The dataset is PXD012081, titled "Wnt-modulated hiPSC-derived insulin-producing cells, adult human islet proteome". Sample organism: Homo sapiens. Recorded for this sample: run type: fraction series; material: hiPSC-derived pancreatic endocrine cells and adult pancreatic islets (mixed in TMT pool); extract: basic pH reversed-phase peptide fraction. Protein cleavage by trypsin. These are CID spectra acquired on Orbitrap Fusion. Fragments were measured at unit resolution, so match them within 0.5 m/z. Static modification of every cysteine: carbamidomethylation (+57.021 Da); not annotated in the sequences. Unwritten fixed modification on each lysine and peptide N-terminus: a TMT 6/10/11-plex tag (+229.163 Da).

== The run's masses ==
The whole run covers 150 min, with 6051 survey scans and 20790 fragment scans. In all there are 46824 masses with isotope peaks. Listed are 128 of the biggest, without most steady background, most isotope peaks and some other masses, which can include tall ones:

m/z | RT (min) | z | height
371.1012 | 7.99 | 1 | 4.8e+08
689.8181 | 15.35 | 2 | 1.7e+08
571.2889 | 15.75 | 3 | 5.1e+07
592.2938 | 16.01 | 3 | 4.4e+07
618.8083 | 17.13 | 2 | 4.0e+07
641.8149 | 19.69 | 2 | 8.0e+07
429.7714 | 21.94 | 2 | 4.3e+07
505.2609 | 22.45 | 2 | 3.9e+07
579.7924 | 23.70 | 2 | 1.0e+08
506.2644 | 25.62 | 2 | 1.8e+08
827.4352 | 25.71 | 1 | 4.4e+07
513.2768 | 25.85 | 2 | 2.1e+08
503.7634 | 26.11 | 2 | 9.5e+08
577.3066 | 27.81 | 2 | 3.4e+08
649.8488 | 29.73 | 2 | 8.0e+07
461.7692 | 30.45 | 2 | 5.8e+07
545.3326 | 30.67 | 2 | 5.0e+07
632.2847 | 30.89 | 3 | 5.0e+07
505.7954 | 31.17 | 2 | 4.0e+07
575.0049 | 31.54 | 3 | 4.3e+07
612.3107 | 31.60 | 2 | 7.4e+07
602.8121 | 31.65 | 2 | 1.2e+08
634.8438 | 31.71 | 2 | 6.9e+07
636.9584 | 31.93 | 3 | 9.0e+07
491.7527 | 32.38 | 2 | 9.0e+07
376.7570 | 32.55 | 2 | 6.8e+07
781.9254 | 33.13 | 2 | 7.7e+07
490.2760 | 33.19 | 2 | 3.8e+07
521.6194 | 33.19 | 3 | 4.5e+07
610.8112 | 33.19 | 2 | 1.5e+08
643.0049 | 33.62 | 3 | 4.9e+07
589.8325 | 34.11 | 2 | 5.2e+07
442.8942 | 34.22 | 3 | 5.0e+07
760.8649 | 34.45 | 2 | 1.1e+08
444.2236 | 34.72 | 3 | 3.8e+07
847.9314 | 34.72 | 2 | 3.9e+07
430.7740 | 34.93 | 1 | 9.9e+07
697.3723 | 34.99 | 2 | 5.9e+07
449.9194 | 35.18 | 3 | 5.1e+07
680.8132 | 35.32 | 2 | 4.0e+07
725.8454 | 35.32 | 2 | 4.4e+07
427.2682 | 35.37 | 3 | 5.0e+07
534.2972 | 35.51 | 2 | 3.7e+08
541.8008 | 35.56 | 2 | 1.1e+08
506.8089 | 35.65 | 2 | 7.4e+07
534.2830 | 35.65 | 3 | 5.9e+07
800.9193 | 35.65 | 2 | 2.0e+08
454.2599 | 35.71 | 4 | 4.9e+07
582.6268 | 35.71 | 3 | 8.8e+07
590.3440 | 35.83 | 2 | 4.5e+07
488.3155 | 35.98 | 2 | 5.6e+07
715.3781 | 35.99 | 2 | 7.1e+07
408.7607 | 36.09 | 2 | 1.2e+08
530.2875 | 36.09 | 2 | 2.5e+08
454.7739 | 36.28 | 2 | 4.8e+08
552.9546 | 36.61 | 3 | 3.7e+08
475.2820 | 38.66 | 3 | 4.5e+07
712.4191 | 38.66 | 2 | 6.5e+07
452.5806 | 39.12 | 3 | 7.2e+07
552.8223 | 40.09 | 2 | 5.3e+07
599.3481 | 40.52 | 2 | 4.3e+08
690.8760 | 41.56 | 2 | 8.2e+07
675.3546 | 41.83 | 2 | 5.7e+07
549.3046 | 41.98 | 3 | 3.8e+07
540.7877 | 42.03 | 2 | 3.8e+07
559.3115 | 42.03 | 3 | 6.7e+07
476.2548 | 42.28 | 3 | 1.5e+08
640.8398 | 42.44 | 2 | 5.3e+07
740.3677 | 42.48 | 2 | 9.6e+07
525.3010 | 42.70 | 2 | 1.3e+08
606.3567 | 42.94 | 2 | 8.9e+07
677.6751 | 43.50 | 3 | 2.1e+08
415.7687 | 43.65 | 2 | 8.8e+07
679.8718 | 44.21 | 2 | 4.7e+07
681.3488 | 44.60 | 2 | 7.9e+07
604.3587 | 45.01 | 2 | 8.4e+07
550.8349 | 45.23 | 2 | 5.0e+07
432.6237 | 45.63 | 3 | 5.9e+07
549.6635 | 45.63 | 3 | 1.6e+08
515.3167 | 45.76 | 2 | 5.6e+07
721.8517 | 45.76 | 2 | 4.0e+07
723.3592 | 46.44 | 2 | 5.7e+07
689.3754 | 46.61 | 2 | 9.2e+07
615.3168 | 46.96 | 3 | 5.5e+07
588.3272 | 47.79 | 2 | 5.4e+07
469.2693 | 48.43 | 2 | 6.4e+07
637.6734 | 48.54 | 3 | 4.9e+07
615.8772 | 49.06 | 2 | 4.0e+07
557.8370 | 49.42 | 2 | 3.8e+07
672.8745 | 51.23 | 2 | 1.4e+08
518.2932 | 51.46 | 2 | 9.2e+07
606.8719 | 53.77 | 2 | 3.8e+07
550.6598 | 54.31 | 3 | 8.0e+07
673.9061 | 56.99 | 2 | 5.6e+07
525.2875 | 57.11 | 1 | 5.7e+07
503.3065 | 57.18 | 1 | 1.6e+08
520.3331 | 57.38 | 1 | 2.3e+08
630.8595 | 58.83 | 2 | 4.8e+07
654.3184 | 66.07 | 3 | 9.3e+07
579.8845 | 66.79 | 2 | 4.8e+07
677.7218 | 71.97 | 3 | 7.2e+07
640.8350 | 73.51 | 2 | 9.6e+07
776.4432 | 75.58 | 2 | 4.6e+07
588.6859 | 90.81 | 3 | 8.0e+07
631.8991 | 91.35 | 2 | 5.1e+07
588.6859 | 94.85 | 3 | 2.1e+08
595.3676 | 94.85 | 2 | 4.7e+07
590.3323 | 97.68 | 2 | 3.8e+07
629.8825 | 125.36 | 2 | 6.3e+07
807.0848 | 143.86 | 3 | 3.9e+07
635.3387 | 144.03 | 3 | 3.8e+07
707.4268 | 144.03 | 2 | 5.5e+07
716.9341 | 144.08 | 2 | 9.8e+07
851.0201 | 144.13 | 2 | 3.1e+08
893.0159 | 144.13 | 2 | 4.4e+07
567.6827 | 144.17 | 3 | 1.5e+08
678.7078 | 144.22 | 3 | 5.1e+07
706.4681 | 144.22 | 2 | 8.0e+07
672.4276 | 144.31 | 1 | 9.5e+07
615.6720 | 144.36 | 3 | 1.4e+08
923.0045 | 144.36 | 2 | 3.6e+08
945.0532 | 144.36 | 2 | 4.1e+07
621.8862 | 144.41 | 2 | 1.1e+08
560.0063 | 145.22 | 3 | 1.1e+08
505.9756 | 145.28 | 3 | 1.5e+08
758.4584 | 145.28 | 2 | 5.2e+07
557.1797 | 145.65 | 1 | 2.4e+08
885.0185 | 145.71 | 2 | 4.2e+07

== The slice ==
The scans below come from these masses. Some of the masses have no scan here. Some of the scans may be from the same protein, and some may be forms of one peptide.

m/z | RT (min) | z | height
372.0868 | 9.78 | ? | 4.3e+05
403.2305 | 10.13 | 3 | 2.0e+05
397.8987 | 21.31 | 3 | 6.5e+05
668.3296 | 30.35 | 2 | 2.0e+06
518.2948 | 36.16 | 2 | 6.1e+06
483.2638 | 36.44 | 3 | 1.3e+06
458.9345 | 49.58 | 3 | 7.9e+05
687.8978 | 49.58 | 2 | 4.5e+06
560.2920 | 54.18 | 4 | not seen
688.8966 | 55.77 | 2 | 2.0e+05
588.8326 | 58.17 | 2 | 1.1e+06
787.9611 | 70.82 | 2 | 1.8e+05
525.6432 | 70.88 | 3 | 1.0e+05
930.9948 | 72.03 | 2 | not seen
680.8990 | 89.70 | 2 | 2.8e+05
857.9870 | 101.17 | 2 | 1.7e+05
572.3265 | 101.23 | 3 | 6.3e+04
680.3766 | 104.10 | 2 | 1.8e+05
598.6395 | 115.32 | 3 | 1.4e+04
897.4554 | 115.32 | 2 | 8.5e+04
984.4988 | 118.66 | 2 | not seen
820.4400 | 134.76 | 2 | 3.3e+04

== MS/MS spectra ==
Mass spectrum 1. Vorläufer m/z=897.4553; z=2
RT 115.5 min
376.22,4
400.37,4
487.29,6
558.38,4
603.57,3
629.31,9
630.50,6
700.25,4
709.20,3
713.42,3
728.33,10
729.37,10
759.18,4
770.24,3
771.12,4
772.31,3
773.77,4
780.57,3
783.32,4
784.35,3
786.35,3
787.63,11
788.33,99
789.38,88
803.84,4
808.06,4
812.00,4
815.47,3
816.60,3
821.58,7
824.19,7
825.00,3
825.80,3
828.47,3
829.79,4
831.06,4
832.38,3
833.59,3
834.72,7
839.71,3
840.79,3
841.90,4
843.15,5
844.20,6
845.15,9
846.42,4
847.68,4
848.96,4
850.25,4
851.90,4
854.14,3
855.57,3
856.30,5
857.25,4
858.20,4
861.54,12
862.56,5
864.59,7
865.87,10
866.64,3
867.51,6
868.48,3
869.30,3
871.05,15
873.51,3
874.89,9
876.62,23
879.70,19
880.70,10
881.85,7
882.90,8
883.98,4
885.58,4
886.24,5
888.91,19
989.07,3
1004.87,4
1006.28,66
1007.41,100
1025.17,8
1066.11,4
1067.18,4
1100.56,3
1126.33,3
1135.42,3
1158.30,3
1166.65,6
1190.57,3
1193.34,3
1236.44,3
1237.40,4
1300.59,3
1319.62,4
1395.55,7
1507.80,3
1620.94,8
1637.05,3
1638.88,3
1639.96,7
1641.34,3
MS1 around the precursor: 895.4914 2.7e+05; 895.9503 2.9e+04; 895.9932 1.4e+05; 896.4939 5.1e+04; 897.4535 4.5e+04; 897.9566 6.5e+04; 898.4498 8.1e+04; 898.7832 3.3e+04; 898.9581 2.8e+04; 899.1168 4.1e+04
Hits:
  GISAAVYDPQSWDR, very strong, 98%
Fragment assignments: 788.33 = y6, 1236.44 = y10, 400.37 = b2, 487.29 = b3, 558.38 = b4, 629.31 = b5, 728.33 = b6, 1006.28 = b8, 770.24 = y6-H2O, 886.24 = y7-NH3, 873.51 = b7-H2O, 1300.59 = b11-H2O

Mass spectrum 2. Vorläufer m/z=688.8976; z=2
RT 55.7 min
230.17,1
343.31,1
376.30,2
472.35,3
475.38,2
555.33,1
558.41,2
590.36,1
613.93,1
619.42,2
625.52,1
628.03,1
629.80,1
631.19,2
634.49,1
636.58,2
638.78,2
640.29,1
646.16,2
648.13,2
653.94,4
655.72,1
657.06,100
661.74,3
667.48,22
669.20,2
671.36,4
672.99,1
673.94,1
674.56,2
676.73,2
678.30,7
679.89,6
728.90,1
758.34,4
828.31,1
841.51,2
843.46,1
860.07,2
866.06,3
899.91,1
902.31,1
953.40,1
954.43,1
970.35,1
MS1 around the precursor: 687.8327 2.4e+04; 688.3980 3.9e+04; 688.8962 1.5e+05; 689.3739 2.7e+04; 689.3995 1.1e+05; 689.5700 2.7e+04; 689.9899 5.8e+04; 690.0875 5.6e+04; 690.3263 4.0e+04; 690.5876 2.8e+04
Hits:
  IEM(ox)PGEVK, strong, 90%
Fragment assignments: 376.30 = y1, 472.35 = b2, 619.42 = b3, 679.89 = p-H2O²⁺

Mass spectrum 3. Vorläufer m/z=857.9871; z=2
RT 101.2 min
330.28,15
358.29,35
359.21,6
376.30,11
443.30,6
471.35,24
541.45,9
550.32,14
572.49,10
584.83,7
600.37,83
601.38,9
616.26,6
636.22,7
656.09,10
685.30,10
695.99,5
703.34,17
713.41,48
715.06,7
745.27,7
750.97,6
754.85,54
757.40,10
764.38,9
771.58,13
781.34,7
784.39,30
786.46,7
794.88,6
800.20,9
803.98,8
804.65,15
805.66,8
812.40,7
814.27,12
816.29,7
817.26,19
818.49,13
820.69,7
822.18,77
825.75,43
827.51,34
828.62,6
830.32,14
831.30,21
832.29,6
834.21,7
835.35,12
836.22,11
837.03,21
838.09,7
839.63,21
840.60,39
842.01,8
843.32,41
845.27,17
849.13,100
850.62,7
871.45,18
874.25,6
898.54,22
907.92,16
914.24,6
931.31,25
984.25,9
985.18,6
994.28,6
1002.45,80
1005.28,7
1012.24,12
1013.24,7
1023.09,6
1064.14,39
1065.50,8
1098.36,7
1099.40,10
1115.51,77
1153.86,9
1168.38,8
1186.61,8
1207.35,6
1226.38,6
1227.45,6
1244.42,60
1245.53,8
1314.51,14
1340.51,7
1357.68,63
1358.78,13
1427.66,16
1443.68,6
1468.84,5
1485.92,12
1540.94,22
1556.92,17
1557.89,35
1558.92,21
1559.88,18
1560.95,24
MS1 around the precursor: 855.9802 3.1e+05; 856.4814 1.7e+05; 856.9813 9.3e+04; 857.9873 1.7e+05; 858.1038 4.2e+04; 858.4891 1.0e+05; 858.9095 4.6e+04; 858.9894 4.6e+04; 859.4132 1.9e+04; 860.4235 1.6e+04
Hits:
  QLEIANNSSQILR, very strong, 99%
Fragment assignments: 616.26 = y5, 703.34 = y6, 817.26 = y7, 931.31 = y8, 1002.45 = y9, 1115.51 = y10, 1244.42 = y11, 1357.68 = y12, 358.29 = b1, 471.35 = b2, 600.37 = b3, 713.41 = b4, 784.39 = b5, 898.54 = b6, 1099.40 = b8, 1186.61 = b9, 1314.51 = b10, 1427.66 = b11, 1540.94 = b12, 330.28 = a1, 443.30 = a2, 572.49 = a3, 685.30 = a4 or y6-H2O, 849.13 = p-H2O²⁺, 359.21 = b1 13C, 601.38 = b3 13C, 1245.53 = y11 13C, 1358.78 = y12 13C

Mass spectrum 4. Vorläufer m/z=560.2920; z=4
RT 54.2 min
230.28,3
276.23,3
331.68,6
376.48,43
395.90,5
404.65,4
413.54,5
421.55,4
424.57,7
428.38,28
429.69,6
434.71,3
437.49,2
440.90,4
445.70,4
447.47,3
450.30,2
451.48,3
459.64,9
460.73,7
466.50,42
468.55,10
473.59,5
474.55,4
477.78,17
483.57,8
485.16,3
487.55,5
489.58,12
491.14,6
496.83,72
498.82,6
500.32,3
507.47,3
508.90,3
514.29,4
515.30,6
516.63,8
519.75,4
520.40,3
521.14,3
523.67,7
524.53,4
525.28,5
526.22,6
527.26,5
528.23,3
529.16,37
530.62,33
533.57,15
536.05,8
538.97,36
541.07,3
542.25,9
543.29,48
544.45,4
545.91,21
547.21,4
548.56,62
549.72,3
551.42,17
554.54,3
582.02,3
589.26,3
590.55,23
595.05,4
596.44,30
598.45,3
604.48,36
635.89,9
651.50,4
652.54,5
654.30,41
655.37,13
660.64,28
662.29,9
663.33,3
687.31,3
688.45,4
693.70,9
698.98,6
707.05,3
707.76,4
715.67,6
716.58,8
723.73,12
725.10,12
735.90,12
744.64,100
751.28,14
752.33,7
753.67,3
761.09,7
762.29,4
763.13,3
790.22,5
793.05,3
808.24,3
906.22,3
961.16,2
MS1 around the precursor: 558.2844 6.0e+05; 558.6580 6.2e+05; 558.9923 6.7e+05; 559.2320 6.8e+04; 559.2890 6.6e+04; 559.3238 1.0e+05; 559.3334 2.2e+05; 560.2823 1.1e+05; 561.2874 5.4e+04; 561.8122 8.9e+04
Hits:
  YPVVHPHPNCGPPEPGVR, strong, 95%
Fragment assignments: 428.38 = y4, 654.30 = y6, 751.28 = y7, 376.48 = y7²⁺, 542.25 = y10²⁺, 590.55 = y11²⁺, 589.26 = b3, 688.45 = b4, 530.62 = b7²⁺, 635.89 = b9²⁺, 477.78 = b10³⁺, 744.64 = b11²⁺, 496.83 = b11³⁺, 529.16 = b12³⁺, 604.48 = b14³⁺, 655.37 = y6 13C, 752.33 = y7 13C

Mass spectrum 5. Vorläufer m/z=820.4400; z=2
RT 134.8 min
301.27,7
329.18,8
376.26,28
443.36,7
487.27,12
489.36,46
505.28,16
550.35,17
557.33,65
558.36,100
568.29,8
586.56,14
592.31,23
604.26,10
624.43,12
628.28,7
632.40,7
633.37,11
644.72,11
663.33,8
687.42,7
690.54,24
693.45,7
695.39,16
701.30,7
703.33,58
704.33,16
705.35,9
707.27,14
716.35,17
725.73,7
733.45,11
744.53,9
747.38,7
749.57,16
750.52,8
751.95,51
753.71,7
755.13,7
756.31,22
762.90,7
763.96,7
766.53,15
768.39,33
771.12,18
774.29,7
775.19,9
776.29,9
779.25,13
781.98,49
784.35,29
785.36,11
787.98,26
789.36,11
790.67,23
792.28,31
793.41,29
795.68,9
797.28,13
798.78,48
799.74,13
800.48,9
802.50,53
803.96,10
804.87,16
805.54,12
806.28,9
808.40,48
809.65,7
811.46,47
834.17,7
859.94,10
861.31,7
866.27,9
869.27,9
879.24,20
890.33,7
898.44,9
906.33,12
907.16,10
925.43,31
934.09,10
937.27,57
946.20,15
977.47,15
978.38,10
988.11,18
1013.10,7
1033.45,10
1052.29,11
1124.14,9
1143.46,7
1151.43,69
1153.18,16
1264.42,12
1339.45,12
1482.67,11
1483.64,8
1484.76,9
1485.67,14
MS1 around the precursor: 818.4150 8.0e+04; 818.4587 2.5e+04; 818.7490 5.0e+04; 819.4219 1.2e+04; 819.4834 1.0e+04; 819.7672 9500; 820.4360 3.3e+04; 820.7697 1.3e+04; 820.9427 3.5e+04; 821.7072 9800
Hits:
  AWTDGFEDIK, very strong, 99%
Fragment assignments: 376.26 = y1, 489.36 = y2, 604.26 = y3, 733.45 = y4, 301.27 = b1, 487.27 = b2, 703.33 = b4, 1151.43 = b8, 716.35 = y4-NH3, 811.46 = p-H2O²⁺, 704.33 = b4 13C

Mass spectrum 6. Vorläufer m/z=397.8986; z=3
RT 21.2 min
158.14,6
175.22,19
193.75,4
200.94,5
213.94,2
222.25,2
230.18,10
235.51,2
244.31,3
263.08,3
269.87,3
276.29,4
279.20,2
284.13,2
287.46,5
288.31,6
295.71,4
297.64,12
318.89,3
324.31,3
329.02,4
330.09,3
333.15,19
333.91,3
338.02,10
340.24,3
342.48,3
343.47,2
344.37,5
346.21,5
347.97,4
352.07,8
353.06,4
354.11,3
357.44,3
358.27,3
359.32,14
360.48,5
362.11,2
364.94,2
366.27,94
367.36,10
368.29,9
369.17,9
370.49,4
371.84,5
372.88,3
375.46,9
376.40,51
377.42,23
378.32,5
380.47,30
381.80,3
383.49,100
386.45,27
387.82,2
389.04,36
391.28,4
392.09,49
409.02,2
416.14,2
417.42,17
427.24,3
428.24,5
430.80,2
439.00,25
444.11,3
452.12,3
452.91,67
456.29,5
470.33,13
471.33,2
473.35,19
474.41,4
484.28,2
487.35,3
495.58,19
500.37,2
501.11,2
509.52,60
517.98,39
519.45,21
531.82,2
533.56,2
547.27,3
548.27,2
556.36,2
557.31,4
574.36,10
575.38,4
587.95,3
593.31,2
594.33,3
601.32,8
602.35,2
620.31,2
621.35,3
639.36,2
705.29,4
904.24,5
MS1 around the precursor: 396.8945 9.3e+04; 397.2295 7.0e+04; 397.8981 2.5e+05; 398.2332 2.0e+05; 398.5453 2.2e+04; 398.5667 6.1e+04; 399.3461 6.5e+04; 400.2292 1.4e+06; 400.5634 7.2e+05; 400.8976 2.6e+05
Hits:
  RTMTNALR, very strong, 99%
Fragment assignments: 175.22 = y1, 288.31 = y2, 359.32 = y3, 473.35 = y4, 574.36 = y5, 386.45 = b1, 487.35 = b2, 417.42 = b5²⁺, 452.91 = b6²⁺, 509.52 = b7²⁺, 470.33 = b2-NH3, 392.09 = p-H2O³⁺, 471.33 = b2-NH3 13C, 474.41 = y4 13C, 575.38 = y5 13C

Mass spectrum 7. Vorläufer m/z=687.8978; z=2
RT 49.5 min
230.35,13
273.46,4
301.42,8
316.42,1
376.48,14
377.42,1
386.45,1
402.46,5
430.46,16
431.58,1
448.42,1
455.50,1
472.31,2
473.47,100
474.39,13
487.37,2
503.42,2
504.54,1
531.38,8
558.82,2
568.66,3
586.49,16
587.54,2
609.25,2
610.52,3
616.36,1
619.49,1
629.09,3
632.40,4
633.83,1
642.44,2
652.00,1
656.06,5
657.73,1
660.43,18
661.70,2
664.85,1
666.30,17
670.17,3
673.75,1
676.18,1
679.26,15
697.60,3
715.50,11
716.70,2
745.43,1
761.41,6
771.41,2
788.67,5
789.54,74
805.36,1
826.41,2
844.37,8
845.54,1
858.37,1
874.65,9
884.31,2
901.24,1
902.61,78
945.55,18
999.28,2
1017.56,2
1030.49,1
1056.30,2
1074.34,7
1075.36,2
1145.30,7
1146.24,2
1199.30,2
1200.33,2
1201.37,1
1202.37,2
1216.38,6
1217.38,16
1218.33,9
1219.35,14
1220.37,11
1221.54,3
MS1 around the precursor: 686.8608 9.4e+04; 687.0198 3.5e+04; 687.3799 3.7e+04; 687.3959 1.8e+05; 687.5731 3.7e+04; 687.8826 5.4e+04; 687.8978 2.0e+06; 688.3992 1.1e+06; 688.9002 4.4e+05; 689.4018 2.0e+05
Hits:
  AETEEIPK, very strong, 99%
Fragment assignments: 376.48 = y1, 473.47 = y2, 586.49 = y3, 715.50 = y4, 945.55 = y6, 301.42 = b1, 430.46 = b2, 531.38 = b3, 660.43 = b4, 789.54 = b5, 902.61 = b6, 697.60 = y4-H2O, 771.41 = b5-H2O, 273.46 = a1, 402.46 = a2, 632.40 = a4, 761.41 = a5, 874.65 = a6, 679.26 = p-H2O²⁺, 377.42 = y1 13C, 431.58 = b2 13C, 474.39 = y2 13C, 587.54 = y3 13C

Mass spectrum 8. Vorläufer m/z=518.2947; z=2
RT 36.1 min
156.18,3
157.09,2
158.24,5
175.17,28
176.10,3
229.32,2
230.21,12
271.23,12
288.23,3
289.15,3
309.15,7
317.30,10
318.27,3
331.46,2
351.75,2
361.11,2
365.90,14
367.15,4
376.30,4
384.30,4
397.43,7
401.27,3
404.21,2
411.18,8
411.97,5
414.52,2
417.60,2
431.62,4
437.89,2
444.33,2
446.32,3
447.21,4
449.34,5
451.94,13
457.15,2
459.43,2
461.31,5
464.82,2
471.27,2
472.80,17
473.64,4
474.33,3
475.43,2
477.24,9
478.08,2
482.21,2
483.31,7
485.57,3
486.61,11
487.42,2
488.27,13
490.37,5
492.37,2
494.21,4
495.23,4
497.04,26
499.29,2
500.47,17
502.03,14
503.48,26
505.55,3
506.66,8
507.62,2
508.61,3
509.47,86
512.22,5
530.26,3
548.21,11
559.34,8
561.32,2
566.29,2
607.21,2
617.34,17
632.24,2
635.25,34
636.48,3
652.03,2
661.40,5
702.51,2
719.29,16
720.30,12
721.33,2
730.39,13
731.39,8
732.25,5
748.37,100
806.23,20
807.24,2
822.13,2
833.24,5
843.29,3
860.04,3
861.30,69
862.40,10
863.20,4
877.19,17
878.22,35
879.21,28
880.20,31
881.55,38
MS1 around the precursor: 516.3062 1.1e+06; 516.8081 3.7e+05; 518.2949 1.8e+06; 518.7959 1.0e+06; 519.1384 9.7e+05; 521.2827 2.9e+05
Hits:
  SCASLLR, very strong, 99%
Fragment assignments: 175.17 = y1, 288.23 = y2, 401.27 = y3, 488.27 = y4, 559.34 = y5, 719.29 = y6, 317.30 = b1, 477.24 = b2, 548.21 = b3, 635.25 = b4, 748.37 = b5, 861.30 = b6, 530.26 = b3-H2O, 617.34 = b4-H2O, 730.39 = b5-H2O, 289.15 = a1, 271.23 = y2-NH3 or y5-H2O²⁺, 509.47 = p-H2O²⁺, 478.08 = b2 13C, 731.39 = b5-H2O 13C, 862.40 = b6 13C

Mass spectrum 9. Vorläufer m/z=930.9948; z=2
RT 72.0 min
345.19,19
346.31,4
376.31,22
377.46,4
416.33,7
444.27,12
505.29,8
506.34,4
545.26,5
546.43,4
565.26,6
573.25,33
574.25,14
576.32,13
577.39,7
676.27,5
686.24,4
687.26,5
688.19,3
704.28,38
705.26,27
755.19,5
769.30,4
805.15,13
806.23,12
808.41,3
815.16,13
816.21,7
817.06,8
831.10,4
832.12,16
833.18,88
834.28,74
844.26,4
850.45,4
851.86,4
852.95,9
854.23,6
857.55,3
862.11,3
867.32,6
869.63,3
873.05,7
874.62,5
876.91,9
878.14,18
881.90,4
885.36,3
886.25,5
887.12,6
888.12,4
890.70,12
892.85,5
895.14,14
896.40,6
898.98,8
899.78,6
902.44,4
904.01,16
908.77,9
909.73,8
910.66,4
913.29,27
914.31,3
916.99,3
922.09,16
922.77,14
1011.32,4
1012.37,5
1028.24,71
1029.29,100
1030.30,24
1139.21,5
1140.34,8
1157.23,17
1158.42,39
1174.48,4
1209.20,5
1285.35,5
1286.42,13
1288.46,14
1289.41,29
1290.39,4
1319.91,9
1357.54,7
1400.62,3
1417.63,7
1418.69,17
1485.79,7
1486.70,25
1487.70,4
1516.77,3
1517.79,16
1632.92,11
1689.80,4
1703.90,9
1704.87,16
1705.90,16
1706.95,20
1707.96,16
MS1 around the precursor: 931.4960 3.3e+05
Hits:
  DVEMEPVQQAEK, very strong, 99%
Fragment assignments: 376.31 = y1, 505.29 = y2, 576.32 = y3, 832.12 = y5, 1028.24 = y7, 1288.46 = y9, 1417.63 = y10, 1516.77 = y11, 345.19 = b1, 444.27 = b2, 573.25 = b3, 833.18 = b5, 1029.29 = b7, 1285.35 = b9, 1400.62 = y10-NH3, 545.26 = a3, 676.27 = a4, 805.15 = a5, 704.28 = y4 or b4, 815.16 = b5-H2O or y5-NH3, 1140.34 = b8-NH3 or y8-NH3, 1157.23 = b8 or y8, 922.09 = p-H2O²⁺, 377.46 = y1 13C, 574.25 = b3 13C, 577.39 = y3 13C, 1030.30 = b7 13C

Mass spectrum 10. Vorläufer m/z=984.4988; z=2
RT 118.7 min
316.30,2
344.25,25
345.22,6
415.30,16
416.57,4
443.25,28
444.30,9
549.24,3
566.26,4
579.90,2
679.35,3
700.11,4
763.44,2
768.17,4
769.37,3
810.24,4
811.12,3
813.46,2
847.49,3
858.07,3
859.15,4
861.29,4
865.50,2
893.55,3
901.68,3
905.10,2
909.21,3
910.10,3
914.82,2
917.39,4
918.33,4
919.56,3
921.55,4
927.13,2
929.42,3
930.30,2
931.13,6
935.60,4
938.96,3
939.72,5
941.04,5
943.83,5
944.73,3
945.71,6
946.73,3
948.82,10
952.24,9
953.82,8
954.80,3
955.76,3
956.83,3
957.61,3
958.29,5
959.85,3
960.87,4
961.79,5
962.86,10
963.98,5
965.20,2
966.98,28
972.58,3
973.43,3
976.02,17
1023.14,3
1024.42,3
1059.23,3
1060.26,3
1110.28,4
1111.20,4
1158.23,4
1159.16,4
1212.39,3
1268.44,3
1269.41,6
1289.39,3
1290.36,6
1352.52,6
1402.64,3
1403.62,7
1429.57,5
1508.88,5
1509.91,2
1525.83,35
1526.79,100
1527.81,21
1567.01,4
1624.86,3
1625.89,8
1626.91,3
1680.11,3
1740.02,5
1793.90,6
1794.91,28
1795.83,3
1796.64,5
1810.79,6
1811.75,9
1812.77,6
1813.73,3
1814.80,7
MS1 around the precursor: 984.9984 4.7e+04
Hits:
  NVPCGTSGGVMIYIDR, very strong, 99%
Fragment assignments: 566.26 = y4, 679.35 = y5, 1525.83 = y14, 1624.86 = y15, 344.25 = b1, 443.25 = b2, 945.71 = b7, 1793.90 = b15, 1508.88 = y14-NH3, 316.30 = a1, 415.30 = a2, 444.30 = b2 13C, 946.73 = b7 13C, 1509.91 = y14-NH3 13C

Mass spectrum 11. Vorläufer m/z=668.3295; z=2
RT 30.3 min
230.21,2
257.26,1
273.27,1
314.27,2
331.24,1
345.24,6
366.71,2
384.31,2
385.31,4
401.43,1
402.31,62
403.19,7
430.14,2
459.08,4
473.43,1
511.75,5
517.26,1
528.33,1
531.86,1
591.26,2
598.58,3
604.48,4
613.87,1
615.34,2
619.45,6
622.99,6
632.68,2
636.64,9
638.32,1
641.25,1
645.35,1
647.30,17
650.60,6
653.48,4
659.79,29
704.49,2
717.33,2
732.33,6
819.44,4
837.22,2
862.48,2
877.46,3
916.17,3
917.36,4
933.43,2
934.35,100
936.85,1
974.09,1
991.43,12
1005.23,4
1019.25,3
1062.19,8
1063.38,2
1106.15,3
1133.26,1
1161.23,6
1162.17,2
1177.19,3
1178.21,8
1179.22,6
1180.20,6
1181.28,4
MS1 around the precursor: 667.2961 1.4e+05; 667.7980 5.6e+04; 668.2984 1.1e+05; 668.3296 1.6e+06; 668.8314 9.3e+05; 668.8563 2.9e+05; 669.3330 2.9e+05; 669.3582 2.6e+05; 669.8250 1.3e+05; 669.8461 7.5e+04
Hits:
  DNCLSDAGVR, very strong, 99%
Fragment assignments: 402.31 = y4, 604.48 = y6, 717.33 = y7, 877.46 = y8, 991.43 = y9, 345.24 = b1, 459.08 = b2, 732.33 = b4, 819.44 = b5, 934.35 = b6, 385.31 = y4-NH3, 917.36 = b6-NH3, 704.49 = a4, 403.19 = y4 13C

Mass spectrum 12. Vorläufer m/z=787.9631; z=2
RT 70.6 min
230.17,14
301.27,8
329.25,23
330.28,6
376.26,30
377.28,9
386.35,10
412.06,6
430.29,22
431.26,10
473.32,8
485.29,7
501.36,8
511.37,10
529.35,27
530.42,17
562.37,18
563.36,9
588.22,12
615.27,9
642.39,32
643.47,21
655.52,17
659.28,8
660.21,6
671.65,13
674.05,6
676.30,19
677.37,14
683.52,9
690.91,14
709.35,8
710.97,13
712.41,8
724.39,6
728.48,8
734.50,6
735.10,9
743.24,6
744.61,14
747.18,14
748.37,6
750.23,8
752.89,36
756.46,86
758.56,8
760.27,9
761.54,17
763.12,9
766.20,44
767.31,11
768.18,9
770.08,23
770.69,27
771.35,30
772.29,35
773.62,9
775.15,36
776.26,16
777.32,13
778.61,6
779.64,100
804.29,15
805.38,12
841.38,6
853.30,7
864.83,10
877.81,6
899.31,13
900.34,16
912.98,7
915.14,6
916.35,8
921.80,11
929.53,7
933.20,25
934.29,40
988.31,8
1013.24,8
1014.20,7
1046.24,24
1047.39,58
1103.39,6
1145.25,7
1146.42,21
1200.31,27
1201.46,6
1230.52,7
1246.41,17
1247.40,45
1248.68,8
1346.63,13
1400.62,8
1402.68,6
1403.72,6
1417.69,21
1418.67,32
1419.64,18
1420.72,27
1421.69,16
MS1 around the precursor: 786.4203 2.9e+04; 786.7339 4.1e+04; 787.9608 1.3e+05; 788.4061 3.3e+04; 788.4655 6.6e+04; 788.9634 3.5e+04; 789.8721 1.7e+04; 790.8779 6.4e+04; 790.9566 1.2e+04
Hits:
  VTVLEQNGEK, very strong, 99%
Fragment assignments: 376.26 = y1, 562.37 = y3, 676.30 = y4, 804.29 = y5, 329.25 = b1, 430.29 = b2, 529.35 = b3, 642.39 = b4, 771.35 = b5, 511.37 = b3-H2O, 301.27 = a1, 501.36 = a3, 377.28 = y1 13C, 563.36 = y3 13C

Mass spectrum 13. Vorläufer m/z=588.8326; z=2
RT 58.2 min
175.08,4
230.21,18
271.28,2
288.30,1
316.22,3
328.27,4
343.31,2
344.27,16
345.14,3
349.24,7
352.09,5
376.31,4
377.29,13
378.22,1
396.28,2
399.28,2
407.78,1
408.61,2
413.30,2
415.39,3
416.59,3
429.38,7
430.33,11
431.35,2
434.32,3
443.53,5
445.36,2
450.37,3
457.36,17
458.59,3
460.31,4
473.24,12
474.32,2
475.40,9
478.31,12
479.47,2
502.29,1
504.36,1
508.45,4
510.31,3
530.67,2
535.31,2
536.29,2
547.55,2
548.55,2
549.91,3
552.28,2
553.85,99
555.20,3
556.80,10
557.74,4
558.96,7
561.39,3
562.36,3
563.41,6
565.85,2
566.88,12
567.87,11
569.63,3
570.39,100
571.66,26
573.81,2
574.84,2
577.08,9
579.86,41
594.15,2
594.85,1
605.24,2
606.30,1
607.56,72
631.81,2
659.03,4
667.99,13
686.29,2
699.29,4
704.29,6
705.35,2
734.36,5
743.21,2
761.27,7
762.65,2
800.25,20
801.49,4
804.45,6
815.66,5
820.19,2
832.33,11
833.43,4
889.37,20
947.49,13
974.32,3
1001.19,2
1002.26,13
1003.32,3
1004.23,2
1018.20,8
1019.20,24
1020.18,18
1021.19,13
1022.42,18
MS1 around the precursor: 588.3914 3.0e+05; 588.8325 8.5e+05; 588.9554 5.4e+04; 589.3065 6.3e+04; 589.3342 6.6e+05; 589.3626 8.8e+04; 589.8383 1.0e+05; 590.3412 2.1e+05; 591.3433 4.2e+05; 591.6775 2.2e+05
Hits:
  FTEPGAGLR, very strong, 99%
Fragment assignments: 175.08 = y1, 473.24 = y5, 570.39 = y6, 699.29 = y7, 800.25 = y8, 377.29 = b1, 478.31 = b2, 607.56 = b3, 704.29 = b4, 761.27 = b5, 832.33 = b6, 889.37 = b7, 1002.26 = b8, 460.31 = b2-H2O, 686.29 = b4-H2O, 349.24 = a1, 450.37 = a2, 579.86 = p-H2O²⁺, 378.22 = b1 13C, 474.32 = y5 13C, 479.47 = b2 13C, 705.35 = b4 13C, 833.43 = b6 13C, 1003.32 = b8 13C

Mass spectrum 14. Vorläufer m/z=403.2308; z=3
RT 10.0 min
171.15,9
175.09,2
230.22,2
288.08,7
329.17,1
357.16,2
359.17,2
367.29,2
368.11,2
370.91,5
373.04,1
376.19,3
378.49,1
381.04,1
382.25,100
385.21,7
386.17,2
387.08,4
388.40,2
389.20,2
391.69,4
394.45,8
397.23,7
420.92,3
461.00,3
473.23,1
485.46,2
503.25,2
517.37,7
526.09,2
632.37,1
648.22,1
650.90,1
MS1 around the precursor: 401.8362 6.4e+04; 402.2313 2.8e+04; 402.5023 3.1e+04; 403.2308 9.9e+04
Relative to scan 6, the neutral mass is about 16.00 Da heavier. Shared peaks include scan 6's y1, y2, y3 and y4. Moved by the same mass, divided by the ion's charge: that scan's b7²⁺ to 517.37.
Hits:
  RTM(ox)TNALR, very strong, 99%
Fragment assignments: 175.09 = y1, 288.08 = y2, 359.17 = y3, 473.23 = y4, 517.37 = b7²⁺, 171.15 = y3-H2O²⁺

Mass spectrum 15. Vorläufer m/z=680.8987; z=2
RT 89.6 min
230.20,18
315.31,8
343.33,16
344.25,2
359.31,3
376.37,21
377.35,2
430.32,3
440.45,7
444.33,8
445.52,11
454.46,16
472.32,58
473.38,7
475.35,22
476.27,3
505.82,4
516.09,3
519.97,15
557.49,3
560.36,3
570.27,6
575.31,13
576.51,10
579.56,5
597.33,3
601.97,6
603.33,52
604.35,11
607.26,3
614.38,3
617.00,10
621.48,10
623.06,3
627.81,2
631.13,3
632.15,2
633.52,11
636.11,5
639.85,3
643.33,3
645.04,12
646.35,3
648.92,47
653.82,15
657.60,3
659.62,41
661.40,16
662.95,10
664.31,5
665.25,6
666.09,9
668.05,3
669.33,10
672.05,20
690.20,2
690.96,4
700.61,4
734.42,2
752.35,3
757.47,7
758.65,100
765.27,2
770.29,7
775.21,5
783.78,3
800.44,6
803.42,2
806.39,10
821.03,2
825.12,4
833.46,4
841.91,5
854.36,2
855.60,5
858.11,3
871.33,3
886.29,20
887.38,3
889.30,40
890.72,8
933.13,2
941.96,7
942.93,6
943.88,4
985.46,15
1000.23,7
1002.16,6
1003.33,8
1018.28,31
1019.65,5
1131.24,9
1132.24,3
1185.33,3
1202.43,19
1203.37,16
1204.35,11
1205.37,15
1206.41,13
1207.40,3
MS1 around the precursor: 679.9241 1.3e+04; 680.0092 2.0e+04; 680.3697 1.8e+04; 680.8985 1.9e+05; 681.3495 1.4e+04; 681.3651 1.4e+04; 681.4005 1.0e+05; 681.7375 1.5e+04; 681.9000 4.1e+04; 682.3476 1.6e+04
Against scan 2, this peptide measures about 16.00 Da lighter. The peaks in common include that scan's b2 and y1. Moved by the same mass: that scan's b3 to 603.33.
Hits:
  IEMPGEVK, very strong, 99%
Fragment assignments: 376.37 = y1, 475.35 = y2, 661.40 = y4, 758.65 = y5, 889.30 = y6, 445.52 = y6²⁺, 1018.28 = y7, 343.33 = b1, 472.32 = b2, 603.33 = b3, 757.47 = b5, 886.29 = b6, 985.46 = b7, 359.31 = y1-NH3, 643.33 = y4-H2O, 454.46 = b2-H2O, 315.31 = a1, 444.33 = a2, 575.31 = a3, 672.05 = p-H2O²⁺, 377.35 = y1 13C, 473.38 = b2 13C, 476.27 = y2 13C, 887.38 = b6 13C

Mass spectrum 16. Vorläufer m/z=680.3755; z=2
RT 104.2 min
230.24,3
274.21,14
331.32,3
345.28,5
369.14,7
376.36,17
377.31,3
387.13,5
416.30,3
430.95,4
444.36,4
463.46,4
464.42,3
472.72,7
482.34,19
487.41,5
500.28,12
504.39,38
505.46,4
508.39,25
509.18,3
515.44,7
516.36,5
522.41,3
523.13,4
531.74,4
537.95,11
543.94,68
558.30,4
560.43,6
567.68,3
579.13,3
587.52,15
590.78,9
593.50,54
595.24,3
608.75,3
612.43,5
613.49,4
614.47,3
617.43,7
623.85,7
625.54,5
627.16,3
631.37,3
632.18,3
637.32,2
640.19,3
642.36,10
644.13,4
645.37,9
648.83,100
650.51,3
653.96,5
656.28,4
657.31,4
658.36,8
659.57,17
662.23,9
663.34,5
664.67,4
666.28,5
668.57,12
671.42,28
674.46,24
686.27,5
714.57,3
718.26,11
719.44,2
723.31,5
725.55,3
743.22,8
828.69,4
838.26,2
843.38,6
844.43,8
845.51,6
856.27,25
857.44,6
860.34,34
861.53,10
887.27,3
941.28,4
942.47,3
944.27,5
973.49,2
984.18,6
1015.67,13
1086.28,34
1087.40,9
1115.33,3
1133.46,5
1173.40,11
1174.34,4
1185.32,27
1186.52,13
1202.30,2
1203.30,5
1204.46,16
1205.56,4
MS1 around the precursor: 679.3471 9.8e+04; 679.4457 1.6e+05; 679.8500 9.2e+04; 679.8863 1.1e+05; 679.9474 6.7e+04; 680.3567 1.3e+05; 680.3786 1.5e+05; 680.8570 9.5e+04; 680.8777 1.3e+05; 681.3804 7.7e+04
Hits:
  DELRLEEAR, strong, 85%
Fragment assignments: 504.39 = y4, 617.43 = y5, 1015.67 = y8, 508.39 = y8²⁺, 345.28 = b1, 587.52 = b3, 593.50 = b8²⁺, 487.41 = y4-NH3, 725.55 = b4-H2O, 671.42 = p-H2O²⁺, 505.46 = y4 13C

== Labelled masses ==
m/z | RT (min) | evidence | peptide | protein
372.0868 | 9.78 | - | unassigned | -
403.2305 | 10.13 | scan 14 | RTM(ox)TNALR | PSMD3
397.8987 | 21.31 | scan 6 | RTMTNALR | PSMD3
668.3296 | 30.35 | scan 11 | DNCLSDAGVR | LRRC42
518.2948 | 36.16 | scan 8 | SCASLLR | GATAD2B
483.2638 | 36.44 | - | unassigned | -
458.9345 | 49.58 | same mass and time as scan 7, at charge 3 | AETEEIPK | ROCK1
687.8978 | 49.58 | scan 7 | AETEEIPK | ROCK1
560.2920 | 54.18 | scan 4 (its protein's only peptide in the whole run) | YPVVHPHPNCGPPEPGVR | HAPLN3 (rests on one peptide)
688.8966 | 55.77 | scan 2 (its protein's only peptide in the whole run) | IEM(ox)PGEVK | ALDH1A2 (rests on one peptide)
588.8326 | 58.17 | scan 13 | FTEPGAGLR | LRRC42
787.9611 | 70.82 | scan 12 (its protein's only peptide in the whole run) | VTVLEQNGEK | CHMP7 (rests on one peptide)
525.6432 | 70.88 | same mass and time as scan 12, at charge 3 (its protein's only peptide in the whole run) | VTVLEQNGEK | CHMP7 (rests on one peptide)
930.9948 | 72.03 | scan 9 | DVEMEPVQQAEK | ROCK1
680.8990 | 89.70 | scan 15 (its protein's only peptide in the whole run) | IEMPGEVK | ALDH1A2 (rests on one peptide)
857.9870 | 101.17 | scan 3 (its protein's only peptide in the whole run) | QLEIANNSSQILR | IFT122 (rests on one peptide)
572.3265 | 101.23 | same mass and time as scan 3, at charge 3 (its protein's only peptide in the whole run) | QLEIANNSSQILR | IFT122 (rests on one peptide)
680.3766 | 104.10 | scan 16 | DELRLEEAR | GATAD2B
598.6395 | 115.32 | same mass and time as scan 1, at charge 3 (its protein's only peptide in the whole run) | GISAAVYDPQSWDR | TRAK1 (rests on one peptide)
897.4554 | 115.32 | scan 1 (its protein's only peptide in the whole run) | GISAAVYDPQSWDR | TRAK1 (rests on one peptide)
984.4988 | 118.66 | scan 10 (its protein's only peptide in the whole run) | NVPCGTSGGVMIYIDR | ERLIN1 (rests on one peptide)
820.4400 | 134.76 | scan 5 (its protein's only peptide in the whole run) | AWTDGFEDIK | ESPNL (rests on one peptide)

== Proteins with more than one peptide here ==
- Scans 7 and 9: 2 peptides of Rho-associated protein kinase 1 (ROCK1, Q13464). These scans cover residues 1187-1194 and 1209-1220 of its 1354 residues.
- Scans 8 and 16: 2 peptides of Transcriptional repressor p66-beta (GATAD2B, Q8WXI9). These scans cover residues 171-179 and 408-414 of its 593 residues.
- Scans 11 and 13: 2 peptides of Leucine-rich repeat-containing protein 42 (LRRC42, Q9Y546). These scans cover residues 128-136 and 210-219 of its 428 residues.